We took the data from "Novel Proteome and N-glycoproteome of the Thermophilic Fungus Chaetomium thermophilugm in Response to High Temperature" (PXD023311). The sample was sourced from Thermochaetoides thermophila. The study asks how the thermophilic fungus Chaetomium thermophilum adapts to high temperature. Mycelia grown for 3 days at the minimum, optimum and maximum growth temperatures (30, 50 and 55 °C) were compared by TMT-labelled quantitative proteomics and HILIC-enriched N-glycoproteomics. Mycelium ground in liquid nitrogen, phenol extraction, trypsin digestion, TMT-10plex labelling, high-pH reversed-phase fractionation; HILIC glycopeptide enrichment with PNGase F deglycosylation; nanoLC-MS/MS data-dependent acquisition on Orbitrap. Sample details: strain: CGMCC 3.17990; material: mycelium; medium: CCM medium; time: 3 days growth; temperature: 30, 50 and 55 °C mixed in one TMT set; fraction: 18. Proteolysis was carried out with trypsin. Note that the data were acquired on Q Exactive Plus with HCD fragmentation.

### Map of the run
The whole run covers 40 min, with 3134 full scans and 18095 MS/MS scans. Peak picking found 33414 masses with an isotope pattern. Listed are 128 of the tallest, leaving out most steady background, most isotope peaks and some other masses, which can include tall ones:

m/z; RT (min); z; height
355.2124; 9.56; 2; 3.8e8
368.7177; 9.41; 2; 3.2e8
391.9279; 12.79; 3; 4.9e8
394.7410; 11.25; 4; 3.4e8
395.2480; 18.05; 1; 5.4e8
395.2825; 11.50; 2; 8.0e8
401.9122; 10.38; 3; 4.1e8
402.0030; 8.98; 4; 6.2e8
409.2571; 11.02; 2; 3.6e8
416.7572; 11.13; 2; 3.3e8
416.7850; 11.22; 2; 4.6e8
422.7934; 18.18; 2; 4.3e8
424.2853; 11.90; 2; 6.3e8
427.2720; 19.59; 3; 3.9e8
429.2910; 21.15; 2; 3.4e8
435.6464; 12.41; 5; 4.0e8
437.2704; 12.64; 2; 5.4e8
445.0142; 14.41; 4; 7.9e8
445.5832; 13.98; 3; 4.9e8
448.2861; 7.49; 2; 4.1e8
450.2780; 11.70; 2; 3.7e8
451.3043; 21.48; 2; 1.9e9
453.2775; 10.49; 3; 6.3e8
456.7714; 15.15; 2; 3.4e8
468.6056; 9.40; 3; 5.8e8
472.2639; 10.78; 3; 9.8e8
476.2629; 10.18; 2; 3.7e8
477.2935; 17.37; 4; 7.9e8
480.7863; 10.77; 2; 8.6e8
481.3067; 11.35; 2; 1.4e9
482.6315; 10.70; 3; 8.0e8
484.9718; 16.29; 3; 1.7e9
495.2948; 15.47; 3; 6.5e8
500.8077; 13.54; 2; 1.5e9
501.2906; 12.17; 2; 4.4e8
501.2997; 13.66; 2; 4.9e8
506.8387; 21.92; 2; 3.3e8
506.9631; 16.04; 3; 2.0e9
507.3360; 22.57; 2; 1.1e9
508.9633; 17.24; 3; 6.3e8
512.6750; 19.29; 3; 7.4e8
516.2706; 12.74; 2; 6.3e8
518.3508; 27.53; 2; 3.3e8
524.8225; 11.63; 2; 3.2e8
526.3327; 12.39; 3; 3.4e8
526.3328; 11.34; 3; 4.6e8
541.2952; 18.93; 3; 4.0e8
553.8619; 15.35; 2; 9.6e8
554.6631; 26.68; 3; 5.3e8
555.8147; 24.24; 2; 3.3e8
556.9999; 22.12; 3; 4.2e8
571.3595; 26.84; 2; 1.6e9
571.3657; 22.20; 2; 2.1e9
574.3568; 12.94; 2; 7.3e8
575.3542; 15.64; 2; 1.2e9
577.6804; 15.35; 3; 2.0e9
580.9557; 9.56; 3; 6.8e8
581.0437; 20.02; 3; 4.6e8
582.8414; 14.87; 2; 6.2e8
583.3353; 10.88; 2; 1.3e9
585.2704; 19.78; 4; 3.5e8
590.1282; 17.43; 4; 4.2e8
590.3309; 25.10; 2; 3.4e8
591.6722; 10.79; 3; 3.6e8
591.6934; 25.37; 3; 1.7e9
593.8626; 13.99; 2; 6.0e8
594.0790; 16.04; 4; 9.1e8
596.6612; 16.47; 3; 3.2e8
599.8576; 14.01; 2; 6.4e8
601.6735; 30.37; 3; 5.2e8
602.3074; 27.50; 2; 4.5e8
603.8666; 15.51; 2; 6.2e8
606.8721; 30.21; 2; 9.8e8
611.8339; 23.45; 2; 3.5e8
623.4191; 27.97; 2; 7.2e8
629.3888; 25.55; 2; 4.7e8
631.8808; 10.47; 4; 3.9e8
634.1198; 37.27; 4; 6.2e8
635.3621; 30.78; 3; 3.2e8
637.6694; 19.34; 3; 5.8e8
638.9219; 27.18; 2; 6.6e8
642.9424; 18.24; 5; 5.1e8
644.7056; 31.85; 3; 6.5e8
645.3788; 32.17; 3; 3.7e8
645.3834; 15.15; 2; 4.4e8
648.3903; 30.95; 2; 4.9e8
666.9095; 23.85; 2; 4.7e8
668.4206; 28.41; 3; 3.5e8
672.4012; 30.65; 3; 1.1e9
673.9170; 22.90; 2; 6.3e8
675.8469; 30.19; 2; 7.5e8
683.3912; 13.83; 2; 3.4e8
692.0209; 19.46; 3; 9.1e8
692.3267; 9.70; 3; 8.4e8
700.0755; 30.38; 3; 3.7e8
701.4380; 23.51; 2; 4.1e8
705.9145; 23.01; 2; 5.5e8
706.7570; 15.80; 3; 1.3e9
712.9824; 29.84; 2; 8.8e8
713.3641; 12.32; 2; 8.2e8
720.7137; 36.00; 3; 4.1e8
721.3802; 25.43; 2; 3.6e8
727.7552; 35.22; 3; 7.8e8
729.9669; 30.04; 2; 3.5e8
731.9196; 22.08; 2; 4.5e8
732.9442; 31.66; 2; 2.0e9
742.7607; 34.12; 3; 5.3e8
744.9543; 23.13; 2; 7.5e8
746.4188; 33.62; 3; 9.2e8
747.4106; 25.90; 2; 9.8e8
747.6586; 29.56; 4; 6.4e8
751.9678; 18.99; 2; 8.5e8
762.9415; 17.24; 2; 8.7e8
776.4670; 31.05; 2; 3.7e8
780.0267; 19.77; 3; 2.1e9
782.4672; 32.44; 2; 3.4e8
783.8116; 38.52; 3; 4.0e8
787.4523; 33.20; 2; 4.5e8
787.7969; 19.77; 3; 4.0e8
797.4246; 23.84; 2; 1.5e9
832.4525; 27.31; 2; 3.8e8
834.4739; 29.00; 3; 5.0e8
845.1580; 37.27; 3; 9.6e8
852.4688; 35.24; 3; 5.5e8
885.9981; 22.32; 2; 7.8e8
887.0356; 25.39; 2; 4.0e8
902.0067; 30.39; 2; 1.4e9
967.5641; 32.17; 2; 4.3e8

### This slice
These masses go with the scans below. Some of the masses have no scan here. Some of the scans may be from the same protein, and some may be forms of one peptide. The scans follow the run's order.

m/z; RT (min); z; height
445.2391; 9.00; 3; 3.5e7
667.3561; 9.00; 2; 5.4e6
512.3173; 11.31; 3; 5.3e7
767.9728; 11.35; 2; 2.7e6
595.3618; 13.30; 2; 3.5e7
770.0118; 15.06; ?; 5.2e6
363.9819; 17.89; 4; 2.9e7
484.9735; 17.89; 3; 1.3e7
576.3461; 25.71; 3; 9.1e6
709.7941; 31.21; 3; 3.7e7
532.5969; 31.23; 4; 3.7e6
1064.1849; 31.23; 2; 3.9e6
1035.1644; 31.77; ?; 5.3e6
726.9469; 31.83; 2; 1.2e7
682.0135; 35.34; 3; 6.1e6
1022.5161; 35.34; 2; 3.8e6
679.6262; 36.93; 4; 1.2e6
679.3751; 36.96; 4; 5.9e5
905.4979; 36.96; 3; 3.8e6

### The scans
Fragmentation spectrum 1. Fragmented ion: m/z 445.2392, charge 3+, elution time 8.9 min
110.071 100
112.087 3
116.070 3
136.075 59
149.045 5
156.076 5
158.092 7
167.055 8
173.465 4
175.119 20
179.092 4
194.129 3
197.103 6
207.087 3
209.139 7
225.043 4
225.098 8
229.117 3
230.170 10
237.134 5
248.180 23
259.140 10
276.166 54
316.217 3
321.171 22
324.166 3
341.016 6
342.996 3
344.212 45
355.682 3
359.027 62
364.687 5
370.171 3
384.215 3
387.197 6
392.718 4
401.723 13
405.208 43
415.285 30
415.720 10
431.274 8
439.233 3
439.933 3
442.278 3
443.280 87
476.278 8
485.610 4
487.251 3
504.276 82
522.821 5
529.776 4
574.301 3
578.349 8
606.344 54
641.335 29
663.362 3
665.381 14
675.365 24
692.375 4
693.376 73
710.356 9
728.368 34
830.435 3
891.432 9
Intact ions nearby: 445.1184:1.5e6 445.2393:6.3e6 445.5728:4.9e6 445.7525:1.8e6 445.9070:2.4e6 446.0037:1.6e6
Fragment assignments: 175.119 -> y1 +R, 276.166 -> y2 +T, 405.208 -> y3 +E, 504.276 -> y4 +V, 641.335 -> y5 +H, 321.171 -> y5^2+, 728.368 -> y6 +S, 364.687 -> y6^2+, 891.432 -> y7 +Y, 344.212 -> b1 +[TMT6plex]-N, 443.280 -> b2 +V, 606.344 -> b3 +Y, 693.376 -> b4 +S, 830.435 -> b5 +H, 415.720 -> b5^2+, 529.776 -> b7^2+ +VE, 158.092 -> y1-NH3, 259.140 -> y2-NH3, 387.197 -> y3-H2O, 487.251 -> y4-NH3, 710.356 -> y6-H2O, 355.682 -> y6-H2O^2+, 675.365 -> b4-H2O, 316.217 -> a1, 415.285 -> a2, 578.349 -> a3, 665.381 -> a4, 439.233 -> prec-H2O^3+, 197.103 -> internal SH-CO, 207.087 -> internal SH-H2O, 209.139 -> internal HV-CO, 225.098 -> internal SH, 229.117 -> internal VE, 237.134 -> internal HV, 324.166 -> internal SHV, 110.071 -> imm. H, 112.087 -> imm. R-NH3, 136.075 -> imm. Y, 230.170 -> intact tag
Peptide call: [TMT6plex]-NVYSHVETR
How sure: 0.99
Source protein: Fatty acid synthase subunit beta (CTHT_0037750, G0S867, Chaetomium thermophilum)

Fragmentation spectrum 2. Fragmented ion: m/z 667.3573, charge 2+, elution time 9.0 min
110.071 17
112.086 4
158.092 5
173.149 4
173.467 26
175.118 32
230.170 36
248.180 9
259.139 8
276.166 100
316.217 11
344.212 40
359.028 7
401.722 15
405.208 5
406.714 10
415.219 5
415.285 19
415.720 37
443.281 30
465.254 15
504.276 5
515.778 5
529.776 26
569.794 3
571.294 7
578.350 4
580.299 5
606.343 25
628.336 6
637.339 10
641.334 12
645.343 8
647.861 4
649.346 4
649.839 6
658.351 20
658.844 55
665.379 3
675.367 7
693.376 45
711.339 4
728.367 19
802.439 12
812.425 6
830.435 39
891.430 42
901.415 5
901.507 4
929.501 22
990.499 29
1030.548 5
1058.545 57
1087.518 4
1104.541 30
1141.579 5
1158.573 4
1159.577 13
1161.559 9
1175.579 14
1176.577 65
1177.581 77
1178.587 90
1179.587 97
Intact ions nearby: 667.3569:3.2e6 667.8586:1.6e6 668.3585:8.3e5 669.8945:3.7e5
Same neutral mass as scan 1, at another charge and at about the same time. The peaks in common include scan 1's b7^2+, y1, y2, y3, y4, y5, y6 and y7.
Fragment assignments: 175.118 -> y1 +R, 276.166 -> y2 +T, 405.208 -> y3 +E, 504.276 -> y4 +V, 641.334 -> y5 +H, 728.367 -> y6 +S, 891.430 -> y7 +Y, 990.499 -> y8 +V, 344.212 -> b1 +[TMT6plex]-N, 443.281 -> b2 +V, 606.343 -> b3 +Y, 693.376 -> b4 +S, 830.435 -> b5 +H, 415.720 -> b5^2+, 929.501 -> b6 +V, 465.254 -> b6^2+, 1058.545 -> b7 +E, 529.776 -> b7^2+, 580.299 -> b8^2+ +T, 158.092 -> y1-NH3, 259.139 -> y2-NH3, 711.339 -> y6-NH3, 675.367 -> b4-H2O, 812.425 -> b5-H2O, 406.714 -> b5-H2O^2+, 1141.579 -> b8-H2O, 571.294 -> b8-H2O^2+, 316.217 -> a1, 415.285 -> a2, 578.350 -> a3, 665.379 -> a4, 802.439 -> a5, 901.507 -> a6, 1030.548 -> a7, 658.351 -> prec-H2O^2+, 658.844 -> prec-NH3^2+, 110.071 -> imm. H, 112.086 -> imm. R-NH3, 230.170 -> intact tag
Peptide call: [TMT6plex]-NVYSHVETR
How sure: 0.99
Source protein: Fatty acid synthase subunit beta (CTHT_0037750, G0S867, Chaetomium thermophilum)

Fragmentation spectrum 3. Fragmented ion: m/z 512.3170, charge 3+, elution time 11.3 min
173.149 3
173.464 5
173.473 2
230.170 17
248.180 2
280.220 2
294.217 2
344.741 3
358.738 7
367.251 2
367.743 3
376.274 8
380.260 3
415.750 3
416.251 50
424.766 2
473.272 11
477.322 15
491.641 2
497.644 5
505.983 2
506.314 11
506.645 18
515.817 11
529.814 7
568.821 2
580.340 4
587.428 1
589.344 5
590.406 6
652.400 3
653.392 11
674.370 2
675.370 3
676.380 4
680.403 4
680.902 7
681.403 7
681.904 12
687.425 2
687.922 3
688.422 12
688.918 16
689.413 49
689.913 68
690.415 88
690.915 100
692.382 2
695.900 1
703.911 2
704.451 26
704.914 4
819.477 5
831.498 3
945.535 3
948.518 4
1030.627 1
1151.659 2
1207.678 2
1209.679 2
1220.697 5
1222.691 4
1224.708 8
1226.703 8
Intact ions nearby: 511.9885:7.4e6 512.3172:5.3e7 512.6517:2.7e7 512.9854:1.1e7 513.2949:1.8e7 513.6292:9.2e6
Fragment assignments: 376.274 -> y1 +K[TMT6plex], 477.322 -> y2 +T, 590.406 -> y3 +L, 704.451 -> y4 +N, 819.477 -> y5 +D, 948.518 -> y6 +E, 587.428 -> b1 +[TMT6plex]-K[TMT6plex], 294.217 -> b1^2+, 358.738 -> b2^2+ +E, 831.498 -> b3 +D, 416.251 -> b3^2+, 945.535 -> b4 +N, 473.272 -> b4^2+, 529.814 -> b5^2+ +L, 580.340 -> b6^2+ +T, 687.425 -> y4-NH3, 506.314 -> prec-H2O^3+, 506.645 -> prec-NH3^3+, 230.170 -> intact tag
Peptide call: [TMT6plex]-K[TMT6plex]EDNLTK[TMT6plex]
How sure: 0.99
Source protein: Histone H1 (CTHT_0017090, G0S2F9, Chaetomium thermophilum)

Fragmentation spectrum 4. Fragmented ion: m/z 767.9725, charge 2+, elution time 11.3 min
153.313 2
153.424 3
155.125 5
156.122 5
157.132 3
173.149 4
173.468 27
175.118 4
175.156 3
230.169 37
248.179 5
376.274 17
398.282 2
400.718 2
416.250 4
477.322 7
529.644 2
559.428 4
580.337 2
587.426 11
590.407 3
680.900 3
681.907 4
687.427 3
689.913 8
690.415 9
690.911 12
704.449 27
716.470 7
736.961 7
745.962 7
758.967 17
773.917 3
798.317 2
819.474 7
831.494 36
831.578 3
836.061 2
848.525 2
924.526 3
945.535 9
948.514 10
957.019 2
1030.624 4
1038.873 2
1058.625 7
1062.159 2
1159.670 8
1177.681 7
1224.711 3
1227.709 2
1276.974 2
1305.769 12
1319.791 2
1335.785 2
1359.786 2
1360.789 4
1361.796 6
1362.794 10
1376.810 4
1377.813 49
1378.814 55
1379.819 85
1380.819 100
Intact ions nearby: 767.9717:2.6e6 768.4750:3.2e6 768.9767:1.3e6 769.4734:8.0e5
The same neutral mass as scan 3, at another charge and at about the same time. Recurring here: scan 3's b4, b6^2+, y1, y2, y3, y4, y5 and y6.
Fragment assignments: 376.274 -> y1 +K[TMT6plex], 477.322 -> y2 +T, 590.407 -> y3 +L, 704.449 -> y4 +N, 819.474 -> y5 +D, 948.514 -> y6 +E, 587.426 -> b1 +[TMT6plex]-K[TMT6plex], 716.470 -> b2 +E, 831.494 -> b3 +D, 945.535 -> b4 +N, 1058.625 -> b5 +L, 1159.670 -> b6 +T, 580.337 -> b6^2+, 687.427 -> y4-NH3, 559.428 -> a1, 1030.624 -> a5, 758.967 -> prec-H2O^2+, 230.169 -> intact tag
Peptide call: [TMT6plex]-K[TMT6plex]EDNLTK[TMT6plex]
How sure: 0.99
Source protein: Histone H1 (CTHT_0017090, G0S2F9, Chaetomium thermophilum)

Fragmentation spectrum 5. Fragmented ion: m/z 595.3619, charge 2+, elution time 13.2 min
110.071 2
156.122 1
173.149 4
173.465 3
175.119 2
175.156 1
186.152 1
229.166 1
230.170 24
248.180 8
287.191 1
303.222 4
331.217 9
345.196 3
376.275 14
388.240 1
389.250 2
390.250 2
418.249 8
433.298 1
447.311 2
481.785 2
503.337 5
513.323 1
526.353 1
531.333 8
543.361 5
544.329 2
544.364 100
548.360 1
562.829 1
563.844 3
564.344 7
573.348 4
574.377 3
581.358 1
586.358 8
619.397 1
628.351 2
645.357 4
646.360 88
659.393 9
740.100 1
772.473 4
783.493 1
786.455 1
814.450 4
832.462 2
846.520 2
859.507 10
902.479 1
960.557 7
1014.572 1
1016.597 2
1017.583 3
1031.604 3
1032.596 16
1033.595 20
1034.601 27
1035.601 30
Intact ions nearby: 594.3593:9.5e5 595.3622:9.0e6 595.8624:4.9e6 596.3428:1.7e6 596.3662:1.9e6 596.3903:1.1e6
Fragment assignments: 376.275 -> y1 +K[TMT6plex], 447.311 -> y2 +A, 544.364 -> y3 +P, 659.393 -> y4 +D, 772.473 -> y5 +I, 859.507 -> y6 +S, 331.217 -> b1 +[TMT6plex]-T, 418.249 -> b2 +S, 531.333 -> b3 +I, 646.360 -> b4 +D, 814.450 -> b6 +PA, 526.353 -> y3-H2O, 513.323 -> b3-H2O, 628.351 -> b4-H2O, 303.222 -> a1, 390.250 -> a2, 503.337 -> a3, 786.455 -> a6, 586.358 -> prec-H2O^2+, 230.170 -> intact tag
Peptide call: [TMT6plex]-TSIDPAK[TMT6plex]
How sure: 0.99
Source protein: Fatty acid synthase subunit beta (CTHT_0037750, G0S867, Chaetomium thermophilum)

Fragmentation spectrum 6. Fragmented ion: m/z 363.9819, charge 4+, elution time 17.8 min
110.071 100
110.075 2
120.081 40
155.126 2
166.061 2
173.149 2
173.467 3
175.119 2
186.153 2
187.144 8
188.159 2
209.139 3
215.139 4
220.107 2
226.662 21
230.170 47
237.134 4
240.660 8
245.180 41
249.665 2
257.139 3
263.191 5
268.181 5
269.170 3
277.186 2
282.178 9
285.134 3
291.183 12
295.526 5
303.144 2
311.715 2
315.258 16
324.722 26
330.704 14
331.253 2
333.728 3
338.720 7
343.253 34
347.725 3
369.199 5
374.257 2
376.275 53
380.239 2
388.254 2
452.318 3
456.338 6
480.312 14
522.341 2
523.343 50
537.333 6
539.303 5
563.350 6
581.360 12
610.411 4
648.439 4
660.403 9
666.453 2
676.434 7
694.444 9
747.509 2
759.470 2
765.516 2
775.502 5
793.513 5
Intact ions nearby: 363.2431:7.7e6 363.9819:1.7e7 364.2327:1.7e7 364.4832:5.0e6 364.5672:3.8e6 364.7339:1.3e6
Fragment assignments: 376.275 -> y1 +K[TMT6plex], 523.343 -> y2 +F, 660.403 -> y3 +H, 330.704 -> y3^2+, 759.470 -> y4 +V, 380.239 -> y4^2+, 343.253 -> b1 +[TMT6plex]-L, 480.312 -> b2 +H, 240.660 -> b2^2+, 581.360 -> b3 +T, 291.183 -> b3^2+, 694.444 -> b4 +L, 347.725 -> b4^2+, 793.513 -> b5 +V, 563.350 -> b3-H2O, 282.178 -> b3-H2O^2+, 676.434 -> b4-H2O, 338.720 -> b4-H2O^2+, 775.502 -> b5-H2O, 388.254 -> b5-H2O^2+, 315.258 -> a1, 452.318 -> a2, 666.453 -> a4, 765.516 -> a5, 187.144 -> internal TL-CO, 209.139 -> internal VH-CO, 215.139 -> internal TL, 237.134 -> internal VH, 257.139 -> internal HF-CO, 285.134 -> internal HF, 110.071 -> imm. H, 120.081 -> imm. F, 230.170 -> intact tag
Peptide call: [TMT6plex]-LHTLVHFK[TMT6plex]
How sure: 0.99
Source protein: Fatty acid synthase subunit beta (CTHT_0037750, G0S867, Chaetomium thermophilum)

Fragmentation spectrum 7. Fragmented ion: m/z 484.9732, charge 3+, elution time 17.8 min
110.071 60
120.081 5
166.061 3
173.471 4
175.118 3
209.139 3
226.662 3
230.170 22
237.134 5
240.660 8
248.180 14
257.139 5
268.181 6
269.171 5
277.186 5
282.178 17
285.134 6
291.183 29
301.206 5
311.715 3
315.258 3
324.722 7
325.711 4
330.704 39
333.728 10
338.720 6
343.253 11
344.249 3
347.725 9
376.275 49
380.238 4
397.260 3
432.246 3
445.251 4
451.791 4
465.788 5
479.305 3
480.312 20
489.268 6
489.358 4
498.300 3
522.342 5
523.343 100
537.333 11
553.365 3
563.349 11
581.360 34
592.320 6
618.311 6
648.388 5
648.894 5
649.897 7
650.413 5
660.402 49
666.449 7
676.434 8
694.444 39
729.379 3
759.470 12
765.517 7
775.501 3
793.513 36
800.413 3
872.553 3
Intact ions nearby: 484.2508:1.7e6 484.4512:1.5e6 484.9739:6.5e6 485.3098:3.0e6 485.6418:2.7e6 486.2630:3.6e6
The same neutral mass as scan 6, at another charge and at about the same time. Shared peaks include scan 6's b4^2+, b5, y1, y2, y3, y3^2+, y4 and y4^2+.
Fragment assignments: 376.275 -> y1 +K[TMT6plex], 523.343 -> y2 +F, 660.402 -> y3 +H, 330.704 -> y3^2+, 759.470 -> y4 +V, 380.238 -> y4^2+, 872.553 -> y5 +L, 343.253 -> b1 +[TMT6plex]-L, 480.312 -> b2 +H, 240.660 -> b2^2+, 581.360 -> b3 +T, 291.183 -> b3^2+, 694.444 -> b4 +L, 347.725 -> b4^2+, 793.513 -> b5 +V, 397.260 -> b5^2+, 465.788 -> b6^2+ +H, 563.349 -> b3-H2O, 282.178 -> b3-H2O^2+, 676.434 -> b4-H2O, 338.720 -> b4-H2O^2+, 775.501 -> b5-H2O, 315.258 -> a1, 553.365 -> a3, 666.449 -> a4, 765.517 -> a5, 209.139 -> internal VH-CO, 237.134 -> internal VH, 257.139 -> internal HF-CO, 285.134 -> internal HF, 110.071 -> imm. H, 120.081 -> imm. F, 230.170 -> intact tag
Peptide call: [TMT6plex]-LHTLVHFK[TMT6plex]
How sure: 0.99
Source protein: Fatty acid synthase subunit beta (CTHT_0037750, G0S867, Chaetomium thermophilum)

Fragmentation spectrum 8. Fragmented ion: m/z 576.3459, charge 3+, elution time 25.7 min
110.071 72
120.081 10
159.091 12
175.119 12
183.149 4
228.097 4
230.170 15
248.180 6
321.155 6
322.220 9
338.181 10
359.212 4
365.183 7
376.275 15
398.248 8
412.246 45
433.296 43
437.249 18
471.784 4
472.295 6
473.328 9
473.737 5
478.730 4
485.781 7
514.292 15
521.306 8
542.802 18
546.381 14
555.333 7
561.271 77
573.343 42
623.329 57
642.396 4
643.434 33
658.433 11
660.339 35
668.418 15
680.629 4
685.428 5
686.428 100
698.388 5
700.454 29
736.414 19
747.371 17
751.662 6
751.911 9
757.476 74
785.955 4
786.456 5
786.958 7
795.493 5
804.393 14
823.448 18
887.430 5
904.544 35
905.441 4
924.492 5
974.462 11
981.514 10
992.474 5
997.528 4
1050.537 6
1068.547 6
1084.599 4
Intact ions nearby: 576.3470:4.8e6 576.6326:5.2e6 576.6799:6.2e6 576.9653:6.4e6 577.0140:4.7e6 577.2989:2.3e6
Fragment assignments: 376.275 -> y1 +K[TMT6plex], 433.296 -> y2 +G, 546.381 -> y3 +L, 643.434 -> y4 +P, 322.220 -> y4^2+, 700.454 -> y5 +G, 757.476 -> y6 +G, 904.544 -> y7 +F, 521.306 -> y8^2+ +H, 359.212 -> b1 +[TMT6plex]-E, 472.295 -> b2 +L, 573.343 -> b3 +T, 686.428 -> b4 +I, 412.246 -> b5^2+ +H, 485.781 -> b6^2+ +F, 514.292 -> b7^2+ +G, 1084.599 -> b8 +G, 542.802 -> b8^2+, 555.333 -> b3-H2O, 668.418 -> b4-H2O, 658.433 -> a4, 110.071 -> imm. H, 120.081 -> imm. F, 230.170 -> intact tag
Peptide call: [TMT6plex]-ELTIHFGGPLGK[TMT6plex]
How sure: 0.99
Source protein: Fatty acid synthase subunit beta (CTHT_0037750, G0S867, Chaetomium thermophilum)
Further peaks fit a co-eluting peptide: [TMT6plex]-DTDVSGTSLWVYR (3+, m/z 576.63): 175.119 -> y1, 338.181 -> y2, 437.249 -> y3, 561.271 -> b3, 623.329 -> y4, 660.339 -> b4, 736.414 -> y5, 747.371 -> b5, 804.393 -> b6, 823.448 -> y6, 905.441 -> b7, 924.492 -> y7, 981.514 -> y8, 992.474 -> b8, 1068.547 -> y9

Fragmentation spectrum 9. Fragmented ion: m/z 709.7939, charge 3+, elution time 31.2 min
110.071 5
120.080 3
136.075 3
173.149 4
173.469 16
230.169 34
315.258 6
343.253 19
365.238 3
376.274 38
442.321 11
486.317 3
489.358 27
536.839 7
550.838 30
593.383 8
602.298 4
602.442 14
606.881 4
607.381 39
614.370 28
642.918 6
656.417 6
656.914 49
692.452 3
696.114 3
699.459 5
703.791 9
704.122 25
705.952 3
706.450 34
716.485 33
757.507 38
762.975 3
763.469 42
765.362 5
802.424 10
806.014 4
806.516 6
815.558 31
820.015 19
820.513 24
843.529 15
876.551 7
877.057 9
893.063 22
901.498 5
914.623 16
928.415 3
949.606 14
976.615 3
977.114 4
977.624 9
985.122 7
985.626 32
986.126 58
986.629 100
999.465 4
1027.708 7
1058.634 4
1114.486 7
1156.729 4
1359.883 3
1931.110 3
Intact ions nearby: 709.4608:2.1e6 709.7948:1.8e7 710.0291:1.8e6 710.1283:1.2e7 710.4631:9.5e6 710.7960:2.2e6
Fragment assignments: 376.274 -> y1 +K[TMT6plex], 489.358 -> y2 +I, 602.442 -> y3 +L, 716.485 -> y4 +N, 815.558 -> y5 +V, 914.623 -> y6 +V, 1027.708 -> y7 +I, 757.507 -> y9^2+ +K[TMT6plex]E, 843.529 -> y11^2+ +GD, 893.063 -> y12^2+ +V, 343.253 -> b1 +[TMT6plex]-L, 442.321 -> b2 +V, 614.370 -> b4 +GD, 486.317 -> b5^2+ +K[TMT6plex], 550.838 -> b6^2+ +E, 607.381 -> b7^2+ +I, 656.914 -> b8^2+ +V, 706.450 -> b9^2+ +V, 763.469 -> b10^2+ +N, 820.015 -> b11^2+ +L, 876.551 -> b12^2+ +I, 699.459 -> y4-NH3, 806.014 -> y10-H2O^2+, 315.258 -> a1, 703.791 -> prec-H2O^3+, 704.122 -> prec-NH3^3+, 230.169 -> intact tag, 806.516 -> y10-H2O^2+ iso1, 820.513 -> b11^2+ iso1, 877.057 -> b12^2+ iso1
Peptide call: [TMT6plex]-LVGDK[TMT6plex]EIVVNLIK[TMT6plex]
How sure: 0.99
Source protein: Fatty acid synthase subunit beta (CTHT_0037750, G0S867, Chaetomium thermophilum)

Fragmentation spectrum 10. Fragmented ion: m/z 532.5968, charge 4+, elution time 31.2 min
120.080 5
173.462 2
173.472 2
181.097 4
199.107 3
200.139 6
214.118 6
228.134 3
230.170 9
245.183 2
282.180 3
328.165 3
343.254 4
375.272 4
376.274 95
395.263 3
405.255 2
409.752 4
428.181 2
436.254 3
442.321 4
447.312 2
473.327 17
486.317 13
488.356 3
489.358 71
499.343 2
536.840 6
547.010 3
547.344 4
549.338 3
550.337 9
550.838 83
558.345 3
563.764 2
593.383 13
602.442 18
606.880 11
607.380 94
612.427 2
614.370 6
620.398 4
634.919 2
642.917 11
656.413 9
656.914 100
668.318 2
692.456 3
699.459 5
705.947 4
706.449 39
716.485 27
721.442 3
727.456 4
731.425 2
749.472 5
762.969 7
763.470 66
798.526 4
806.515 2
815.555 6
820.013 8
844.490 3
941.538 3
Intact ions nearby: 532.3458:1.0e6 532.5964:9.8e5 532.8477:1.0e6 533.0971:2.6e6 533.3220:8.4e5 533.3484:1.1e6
The same neutral mass as scan 9, at another charge and at about the same time. Recurring here: that scan's b9^2+, b10^2+, b11^2+, y1, y2, y3, y4 and y5.
Fragment assignments: 376.274 -> y1 +K[TMT6plex], 489.358 -> y2 +I, 245.183 -> y2^2+, 602.442 -> y3 +L, 716.485 -> y4 +N, 815.555 -> y5 +V, 343.254 -> b1 +[TMT6plex]-L, 442.321 -> b2 +V, 499.343 -> b3 +G, 614.370 -> b4 +D, 486.317 -> b5^2+ +K[TMT6plex], 550.838 -> b6^2+ +E, 607.380 -> b7^2+ +I, 656.914 -> b8^2+ +V, 706.449 -> b9^2+ +V, 763.470 -> b10^2+ +N, 820.013 -> b11^2+ +L, 699.459 -> y4-NH3, 798.526 -> y5-NH3, 200.139 -> internal NL-CO, 214.118 -> internal VN, 228.134 -> internal NL, 230.170 -> intact tag
Peptide call: [TMT6plex]-LVGDK[TMT6plex]EIVVNLIK[TMT6plex]
How sure: 0.99
Source protein: Fatty acid synthase subunit beta (CTHT_0037750, G0S867, Chaetomium thermophilum)

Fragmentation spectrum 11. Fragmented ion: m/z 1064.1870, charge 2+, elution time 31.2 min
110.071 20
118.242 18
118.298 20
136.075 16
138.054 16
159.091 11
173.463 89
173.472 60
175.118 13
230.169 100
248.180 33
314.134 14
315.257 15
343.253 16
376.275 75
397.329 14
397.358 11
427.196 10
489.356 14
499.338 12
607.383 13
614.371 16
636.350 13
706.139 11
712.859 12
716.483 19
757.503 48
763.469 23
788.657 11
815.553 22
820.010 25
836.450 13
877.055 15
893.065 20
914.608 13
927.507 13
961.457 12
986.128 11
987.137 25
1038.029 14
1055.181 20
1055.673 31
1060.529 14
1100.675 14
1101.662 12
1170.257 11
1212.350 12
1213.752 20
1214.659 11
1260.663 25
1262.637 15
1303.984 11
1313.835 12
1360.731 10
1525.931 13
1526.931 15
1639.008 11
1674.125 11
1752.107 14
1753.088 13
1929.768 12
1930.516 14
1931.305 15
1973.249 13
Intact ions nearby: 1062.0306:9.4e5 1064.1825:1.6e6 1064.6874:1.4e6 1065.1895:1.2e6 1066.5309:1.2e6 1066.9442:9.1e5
Same neutral mass as scan 9, at another charge and at about the same time. Recurring here: scan 9's b11^2+, y1, y2, y4, y5, y6, y9^2+ and y12^2+.
Fragment assignments: 376.275 -> y1 +K[TMT6plex], 489.356 -> y2 +I, 716.483 -> y4 +NL, 815.553 -> y5 +V, 914.608 -> y6 +V, 757.503 -> y9^2+ +K[TMT6plex]EI, 893.065 -> y12^2+ +VGD, 343.253 -> b1 +[TMT6plex]-L, 499.338 -> b3 +VG, 614.371 -> b4 +D, 1100.675 -> b6 +K[TMT6plex]E, 1213.752 -> b7 +I, 607.383 -> b7^2+, 1525.931 -> b10 +VVN, 763.469 -> b10^2+, 1639.008 -> b11 +L, 820.010 -> b11^2+, 1752.107 -> b12 +I, 315.257 -> a1, 1055.181 -> prec-H2O^2+, 1055.673 -> prec-NH3^2+, 230.169 -> intact tag, 1526.931 -> b10 iso1
Peptide call: [TMT6plex]-LVGDK[TMT6plex]EIVVNLIK[TMT6plex]
How sure: 0.99
Source protein: Fatty acid synthase subunit beta (CTHT_0037750, G0S867, Chaetomium thermophilum)

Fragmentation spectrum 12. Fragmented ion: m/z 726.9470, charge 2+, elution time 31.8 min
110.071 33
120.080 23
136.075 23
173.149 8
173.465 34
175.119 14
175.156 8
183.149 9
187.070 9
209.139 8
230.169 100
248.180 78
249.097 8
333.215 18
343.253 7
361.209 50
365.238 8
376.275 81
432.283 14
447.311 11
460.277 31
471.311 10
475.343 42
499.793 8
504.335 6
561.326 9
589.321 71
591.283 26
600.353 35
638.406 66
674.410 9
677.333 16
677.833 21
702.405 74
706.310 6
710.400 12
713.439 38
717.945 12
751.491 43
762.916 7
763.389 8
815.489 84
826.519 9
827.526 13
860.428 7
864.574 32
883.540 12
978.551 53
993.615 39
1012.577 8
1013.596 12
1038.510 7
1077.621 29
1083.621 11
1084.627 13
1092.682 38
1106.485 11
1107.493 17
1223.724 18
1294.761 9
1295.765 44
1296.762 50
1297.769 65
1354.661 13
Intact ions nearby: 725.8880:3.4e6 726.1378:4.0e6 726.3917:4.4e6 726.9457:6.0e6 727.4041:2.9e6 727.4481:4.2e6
Fragment assignments: 376.275 -> y1 +K[TMT6plex], 475.343 -> y2 +V, 638.406 -> y3 +Y, 751.491 -> y4 +L, 864.574 -> y5 +L, 993.615 -> y6 +E, 1092.682 -> y7 +V, 361.209 -> b1 +[TMT6plex]-M, 460.277 -> b2 +V, 589.321 -> b3 +E, 702.405 -> b4 +L, 815.489 -> b5 +L, 978.551 -> b6 +Y, 1077.621 -> b7 +V, 333.215 -> a1, 432.283 -> a2, 561.326 -> a3, 674.410 -> a4, 717.945 -> prec-H2O^2+, 136.075 -> imm. Y, 230.169 -> intact tag
Peptide call: [TMT6plex]-MVELLYVK[TMT6plex]
How sure: 0.99
Source protein: Fatty acid synthase subunit beta (CTHT_0037750, G0S867, Chaetomium thermophilum)

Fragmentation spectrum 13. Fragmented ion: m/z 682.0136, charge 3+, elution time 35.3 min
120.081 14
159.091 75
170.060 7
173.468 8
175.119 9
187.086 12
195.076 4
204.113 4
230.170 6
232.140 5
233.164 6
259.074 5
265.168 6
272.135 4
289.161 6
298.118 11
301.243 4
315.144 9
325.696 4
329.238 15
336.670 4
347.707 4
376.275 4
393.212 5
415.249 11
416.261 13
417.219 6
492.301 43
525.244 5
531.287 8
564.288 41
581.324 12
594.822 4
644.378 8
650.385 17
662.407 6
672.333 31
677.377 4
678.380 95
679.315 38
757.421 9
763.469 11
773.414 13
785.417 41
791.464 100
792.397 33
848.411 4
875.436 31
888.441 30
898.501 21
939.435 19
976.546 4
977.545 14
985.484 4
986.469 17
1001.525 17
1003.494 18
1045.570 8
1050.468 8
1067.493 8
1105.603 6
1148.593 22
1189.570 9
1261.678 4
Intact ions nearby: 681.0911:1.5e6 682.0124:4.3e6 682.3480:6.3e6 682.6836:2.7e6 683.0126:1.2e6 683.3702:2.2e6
Fragment assignments: 175.119 -> y1 +R, 289.161 -> y2 +N, 417.219 -> y3 +Q, 564.288 -> y4 +F, 679.315 -> y5 +D, 792.397 -> y6 +L, 939.435 -> y7 +M[Oxidation], 1067.493 -> y8 +Q, 329.238 -> b1 +[TMT6plex]-V, 492.301 -> b2 +Y, 678.380 -> b3 +W, 791.464 -> b4 +I, 977.545 -> b5 +W, 1105.603 -> b6 +Q, 272.135 -> y2-NH3, 875.436 -> y7-CH4SO, 1003.494 -> y8-CH4SO, 1050.468 -> y8-NH3, 525.244 -> y8-H2O^2+, 1189.570 -> y9-CH4SO, 301.243 -> a1, 650.385 -> a3, 763.469 -> a4, 315.144 -> internal WQ, 120.081 -> imm. F, 159.091 -> imm. W, 230.170 -> intact tag
Peptide call: [TMT6plex]-VYWIWQM[Oxidation]LDFQNR
How sure: 0.99
Source protein: Tyrosinase copper-binding domain-containing protein (CTHT_0018720, G0S2W4, Chaetomium thermophilum)
Further peaks fit a co-eluting peptide: [TMT6plex]-NAPC[Carbamidomethyl]IIFIDEIDAIGR (3+, m/z 682.70): 232.140 -> y2, 415.249 -> b2, 416.261 -> y4, 531.287 -> y5, 672.333 -> b4, 773.414 -> y7, 785.417 -> b5, 888.441 -> y8, 898.501 -> b6, 1001.525 -> y9, 1045.570 -> b7, 1148.593 -> y10, 1261.678 -> y11

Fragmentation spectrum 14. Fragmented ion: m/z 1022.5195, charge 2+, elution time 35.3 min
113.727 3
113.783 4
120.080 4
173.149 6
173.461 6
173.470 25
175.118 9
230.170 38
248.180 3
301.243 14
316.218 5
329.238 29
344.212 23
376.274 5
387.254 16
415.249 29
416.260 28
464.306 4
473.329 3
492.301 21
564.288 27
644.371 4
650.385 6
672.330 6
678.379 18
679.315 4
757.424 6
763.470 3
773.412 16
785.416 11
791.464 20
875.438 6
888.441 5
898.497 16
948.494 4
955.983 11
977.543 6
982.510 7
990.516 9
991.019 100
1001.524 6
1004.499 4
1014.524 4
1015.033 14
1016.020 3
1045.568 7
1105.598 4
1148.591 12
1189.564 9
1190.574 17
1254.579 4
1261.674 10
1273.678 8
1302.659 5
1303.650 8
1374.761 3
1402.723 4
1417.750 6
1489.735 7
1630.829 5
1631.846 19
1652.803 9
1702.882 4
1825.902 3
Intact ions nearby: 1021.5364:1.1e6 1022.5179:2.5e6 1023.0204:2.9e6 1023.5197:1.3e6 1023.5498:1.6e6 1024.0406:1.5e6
The same neutral mass as scan 13, at another charge and at about the same time. Recurring here: scan 13's b2, b3, b4, b5, b6, y1, y4 and y5.
Fragment assignments: 175.118 -> y1 +R, 564.288 -> y4 +FQN, 679.315 -> y5 +D, 329.238 -> b1 +[TMT6plex]-V, 492.301 -> b2 +Y, 678.379 -> b3 +W, 791.464 -> b4 +I, 977.543 -> b5 +W, 1105.598 -> b6 +Q, 875.438 -> y7-CH4SO, 1189.564 -> y9-CH4SO, 1302.659 -> y10-CH4SO, 301.243 -> a1, 464.306 -> a2, 650.385 -> a3, 763.470 -> a4, 990.516 -> prec-CH4SO^2+, 120.080 -> imm. F, 230.170 -> intact tag
Peptide call: [TMT6plex]-VYWIWQM[Oxidation]LDFQNR
How sure: 0.99
Source protein: Tyrosinase copper-binding domain-containing protein (CTHT_0018720, G0S2W4, Chaetomium thermophilum)

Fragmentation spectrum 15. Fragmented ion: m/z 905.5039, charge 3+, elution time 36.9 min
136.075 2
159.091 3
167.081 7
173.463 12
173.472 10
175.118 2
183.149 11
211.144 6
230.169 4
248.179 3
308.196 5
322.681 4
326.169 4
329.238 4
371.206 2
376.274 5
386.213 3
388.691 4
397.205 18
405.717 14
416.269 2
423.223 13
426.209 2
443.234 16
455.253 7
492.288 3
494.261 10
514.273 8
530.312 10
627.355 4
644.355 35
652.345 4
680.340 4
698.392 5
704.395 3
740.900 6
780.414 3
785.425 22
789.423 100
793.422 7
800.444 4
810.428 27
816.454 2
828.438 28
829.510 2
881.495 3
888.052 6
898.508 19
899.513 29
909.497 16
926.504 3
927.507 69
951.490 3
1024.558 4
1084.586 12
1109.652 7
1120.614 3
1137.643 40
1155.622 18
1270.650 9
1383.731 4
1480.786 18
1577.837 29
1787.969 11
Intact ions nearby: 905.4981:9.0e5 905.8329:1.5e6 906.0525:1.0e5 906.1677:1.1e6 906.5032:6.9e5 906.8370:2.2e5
Fragment assignments: 175.118 -> y1 +R, 386.213 -> y3 +PN, 443.234 -> y4 +G, 514.273 -> y5 +A, 627.355 -> y6 +L, 698.392 -> y7 +A, 785.425 -> y8 +S, 898.508 -> y9 +L, 1084.586 -> y10 +W, 1155.622 -> y11 +A, 1270.650 -> y12 +D, 1383.731 -> y13 +L, 1480.786 -> y14 +P, 740.900 -> y14^2+, 1577.837 -> y15 +P, 789.423 -> y15^2+, 1787.969 -> y17 +PL, 329.238 -> b1 +[TMT6plex]-V, 416.269 -> b2 +S, 530.312 -> b3 +N, 644.355 -> b4 +N, 828.438 -> b6 +PS, 927.507 -> b7 +V, 1024.558 -> b8 +P, 1137.643 -> b9 +L, 426.209 -> y4-NH3, 780.414 -> y15-H2O^2+, 810.428 -> b6-H2O, 909.497 -> b7-H2O, 1120.614 -> b9-NH3, 800.444 -> a6, 899.513 -> a7, 1109.652 -> a9, 183.149 -> internal PL-CO, 211.144 -> internal PL, 308.196 -> internal PLP, 326.169 -> internal PLD, 371.206 -> internal AWL, 397.205 -> internal PLDA, 423.223 -> internal PPLD, 494.261 -> internal PPLDA, 680.340 -> internal PPLDAW, 159.091 -> imm. W, 230.169 -> intact tag
Peptide call: [TMT6plex]-VSNNPSVPLPPLDAWLSALAGPNR
How sure: 0.90
Source protein: Fatty acid synthase subunit beta (CTHT_0037750, G0S867, Chaetomium thermophilum)

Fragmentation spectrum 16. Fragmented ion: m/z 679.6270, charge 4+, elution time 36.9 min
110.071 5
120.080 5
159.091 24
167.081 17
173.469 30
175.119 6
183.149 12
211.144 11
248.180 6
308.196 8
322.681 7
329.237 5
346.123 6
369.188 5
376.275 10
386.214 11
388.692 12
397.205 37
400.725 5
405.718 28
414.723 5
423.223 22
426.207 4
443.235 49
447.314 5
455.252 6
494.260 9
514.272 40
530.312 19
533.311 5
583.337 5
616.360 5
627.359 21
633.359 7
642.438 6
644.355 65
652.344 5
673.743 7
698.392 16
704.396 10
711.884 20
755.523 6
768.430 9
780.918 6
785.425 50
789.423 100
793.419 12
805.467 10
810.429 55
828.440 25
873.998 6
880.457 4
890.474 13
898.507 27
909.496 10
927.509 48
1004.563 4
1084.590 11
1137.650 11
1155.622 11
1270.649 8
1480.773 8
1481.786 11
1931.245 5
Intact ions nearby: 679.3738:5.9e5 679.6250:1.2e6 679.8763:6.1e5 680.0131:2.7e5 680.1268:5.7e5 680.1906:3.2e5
Fragment assignments: 175.119 -> y1 +R, 386.214 -> y3 +PN, 443.235 -> y4 +G, 514.272 -> y5 +A, 627.359 -> y6 +L, 698.392 -> y7 +A, 785.425 -> y8 +S, 898.507 -> y9 +L, 1084.590 -> y10 +W, 1155.622 -> y11 +A, 1270.649 -> y12 +D, 789.423 -> y15^2+ +PPL, 329.237 -> b1 +[TMT6plex]-V, 530.312 -> b3 +SN, 644.355 -> b4 +N, 828.440 -> b6 +PS, 927.509 -> b7 +V, 1137.650 -> b9 +PL, 369.188 -> y3-NH3, 426.207 -> y4-NH3, 780.918 -> y15-NH3^2+, 810.429 -> b6-H2O, 909.496 -> b7-H2O, 616.360 -> a4, 183.149 -> internal PL-CO, 211.144 -> internal PL, 308.196 -> internal PLP, 397.205 -> internal PLDA, 423.223 -> internal PPLD, 494.260 -> internal PPLDA, 633.359 -> internal PLPPLD, 159.091 -> imm. W
Peptide call: [TMT6plex]-VSNNPSVPLPPLDAWLSALAGPNR isolated at M+1
How sure: 0.99
Source protein: Fatty acid synthase subunit beta (CTHT_0037750, G0S867, Chaetomium thermophilum)

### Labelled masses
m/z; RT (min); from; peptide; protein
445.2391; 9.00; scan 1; [TMT6plex]-NVYSHVETR; Fatty acid synthase subunit beta (G0S867)
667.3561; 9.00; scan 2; [TMT6plex]-NVYSHVETR; Fatty acid synthase subunit beta (G0S867)
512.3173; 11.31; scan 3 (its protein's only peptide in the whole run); [TMT6plex]-K[TMT6plex]EDNLTK[TMT6plex]; Histone H1 (G0S2F9) (rests on one peptide)
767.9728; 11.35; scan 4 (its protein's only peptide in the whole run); [TMT6plex]-K[TMT6plex]EDNLTK[TMT6plex]; Histone H1 (G0S2F9) (rests on one peptide)
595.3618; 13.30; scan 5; [TMT6plex]-TSIDPAK[TMT6plex]; Fatty acid synthase subunit beta (G0S867)
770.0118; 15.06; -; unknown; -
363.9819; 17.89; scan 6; [TMT6plex]-LHTLVHFK[TMT6plex]; Fatty acid synthase subunit beta (G0S867)
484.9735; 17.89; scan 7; [TMT6plex]-LHTLVHFK[TMT6plex]; Fatty acid synthase subunit beta (G0S867)
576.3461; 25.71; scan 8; [TMT6plex]-ELTIHFGGPLGK[TMT6plex]; Fatty acid synthase subunit beta (G0S867)
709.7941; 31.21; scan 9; [TMT6plex]-LVGDK[TMT6plex]EIVVNLIK[TMT6plex]; Fatty acid synthase subunit beta (G0S867)
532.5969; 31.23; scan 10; [TMT6plex]-LVGDK[TMT6plex]EIVVNLIK[TMT6plex]; Fatty acid synthase subunit beta (G0S867)
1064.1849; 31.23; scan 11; [TMT6plex]-LVGDK[TMT6plex]EIVVNLIK[TMT6plex]; Fatty acid synthase subunit beta (G0S867)
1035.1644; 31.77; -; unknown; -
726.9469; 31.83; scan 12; [TMT6plex]-MVELLYVK[TMT6plex]; Fatty acid synthase subunit beta (G0S867)
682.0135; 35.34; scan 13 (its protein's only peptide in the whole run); [TMT6plex]-VYWIWQM[Oxidation]LDFQNR; Tyrosinase copper-binding domain-containing protein (G0S2W4) (rests on one peptide)
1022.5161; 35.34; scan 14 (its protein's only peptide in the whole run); [TMT6plex]-VYWIWQM[Oxidation]LDFQNR; Tyrosinase copper-binding domain-containing protein (G0S2W4) (rests on one peptide)
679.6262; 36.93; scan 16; [TMT6plex]-VSNNPSVPLPPLDAWLSALAGPNR isolated at M+1; Fatty acid synthase subunit beta (G0S867)
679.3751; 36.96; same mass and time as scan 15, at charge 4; [TMT6plex]-VSNNPSVPLPPLDAWLSALAGPNR; Fatty acid synthase subunit beta (G0S867)
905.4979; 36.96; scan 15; [TMT6plex]-VSNNPSVPLPPLDAWLSALAGPNR; Fatty acid synthase subunit beta (G0S867)

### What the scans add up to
- Scans 1, 2, 5, 6, 7, 8, 9, 10, 11, 12, 15 and 16: 7 peptides of Fatty acid synthase subunit beta (CTHT_0037750, G0S867, Chaetomium thermophilum). These scans cover residues 939-946, 1146-1169, 1236-1248, 1495-1502, 1505-1513, 1747-1758 and 2031-2037 of its 2122 residues.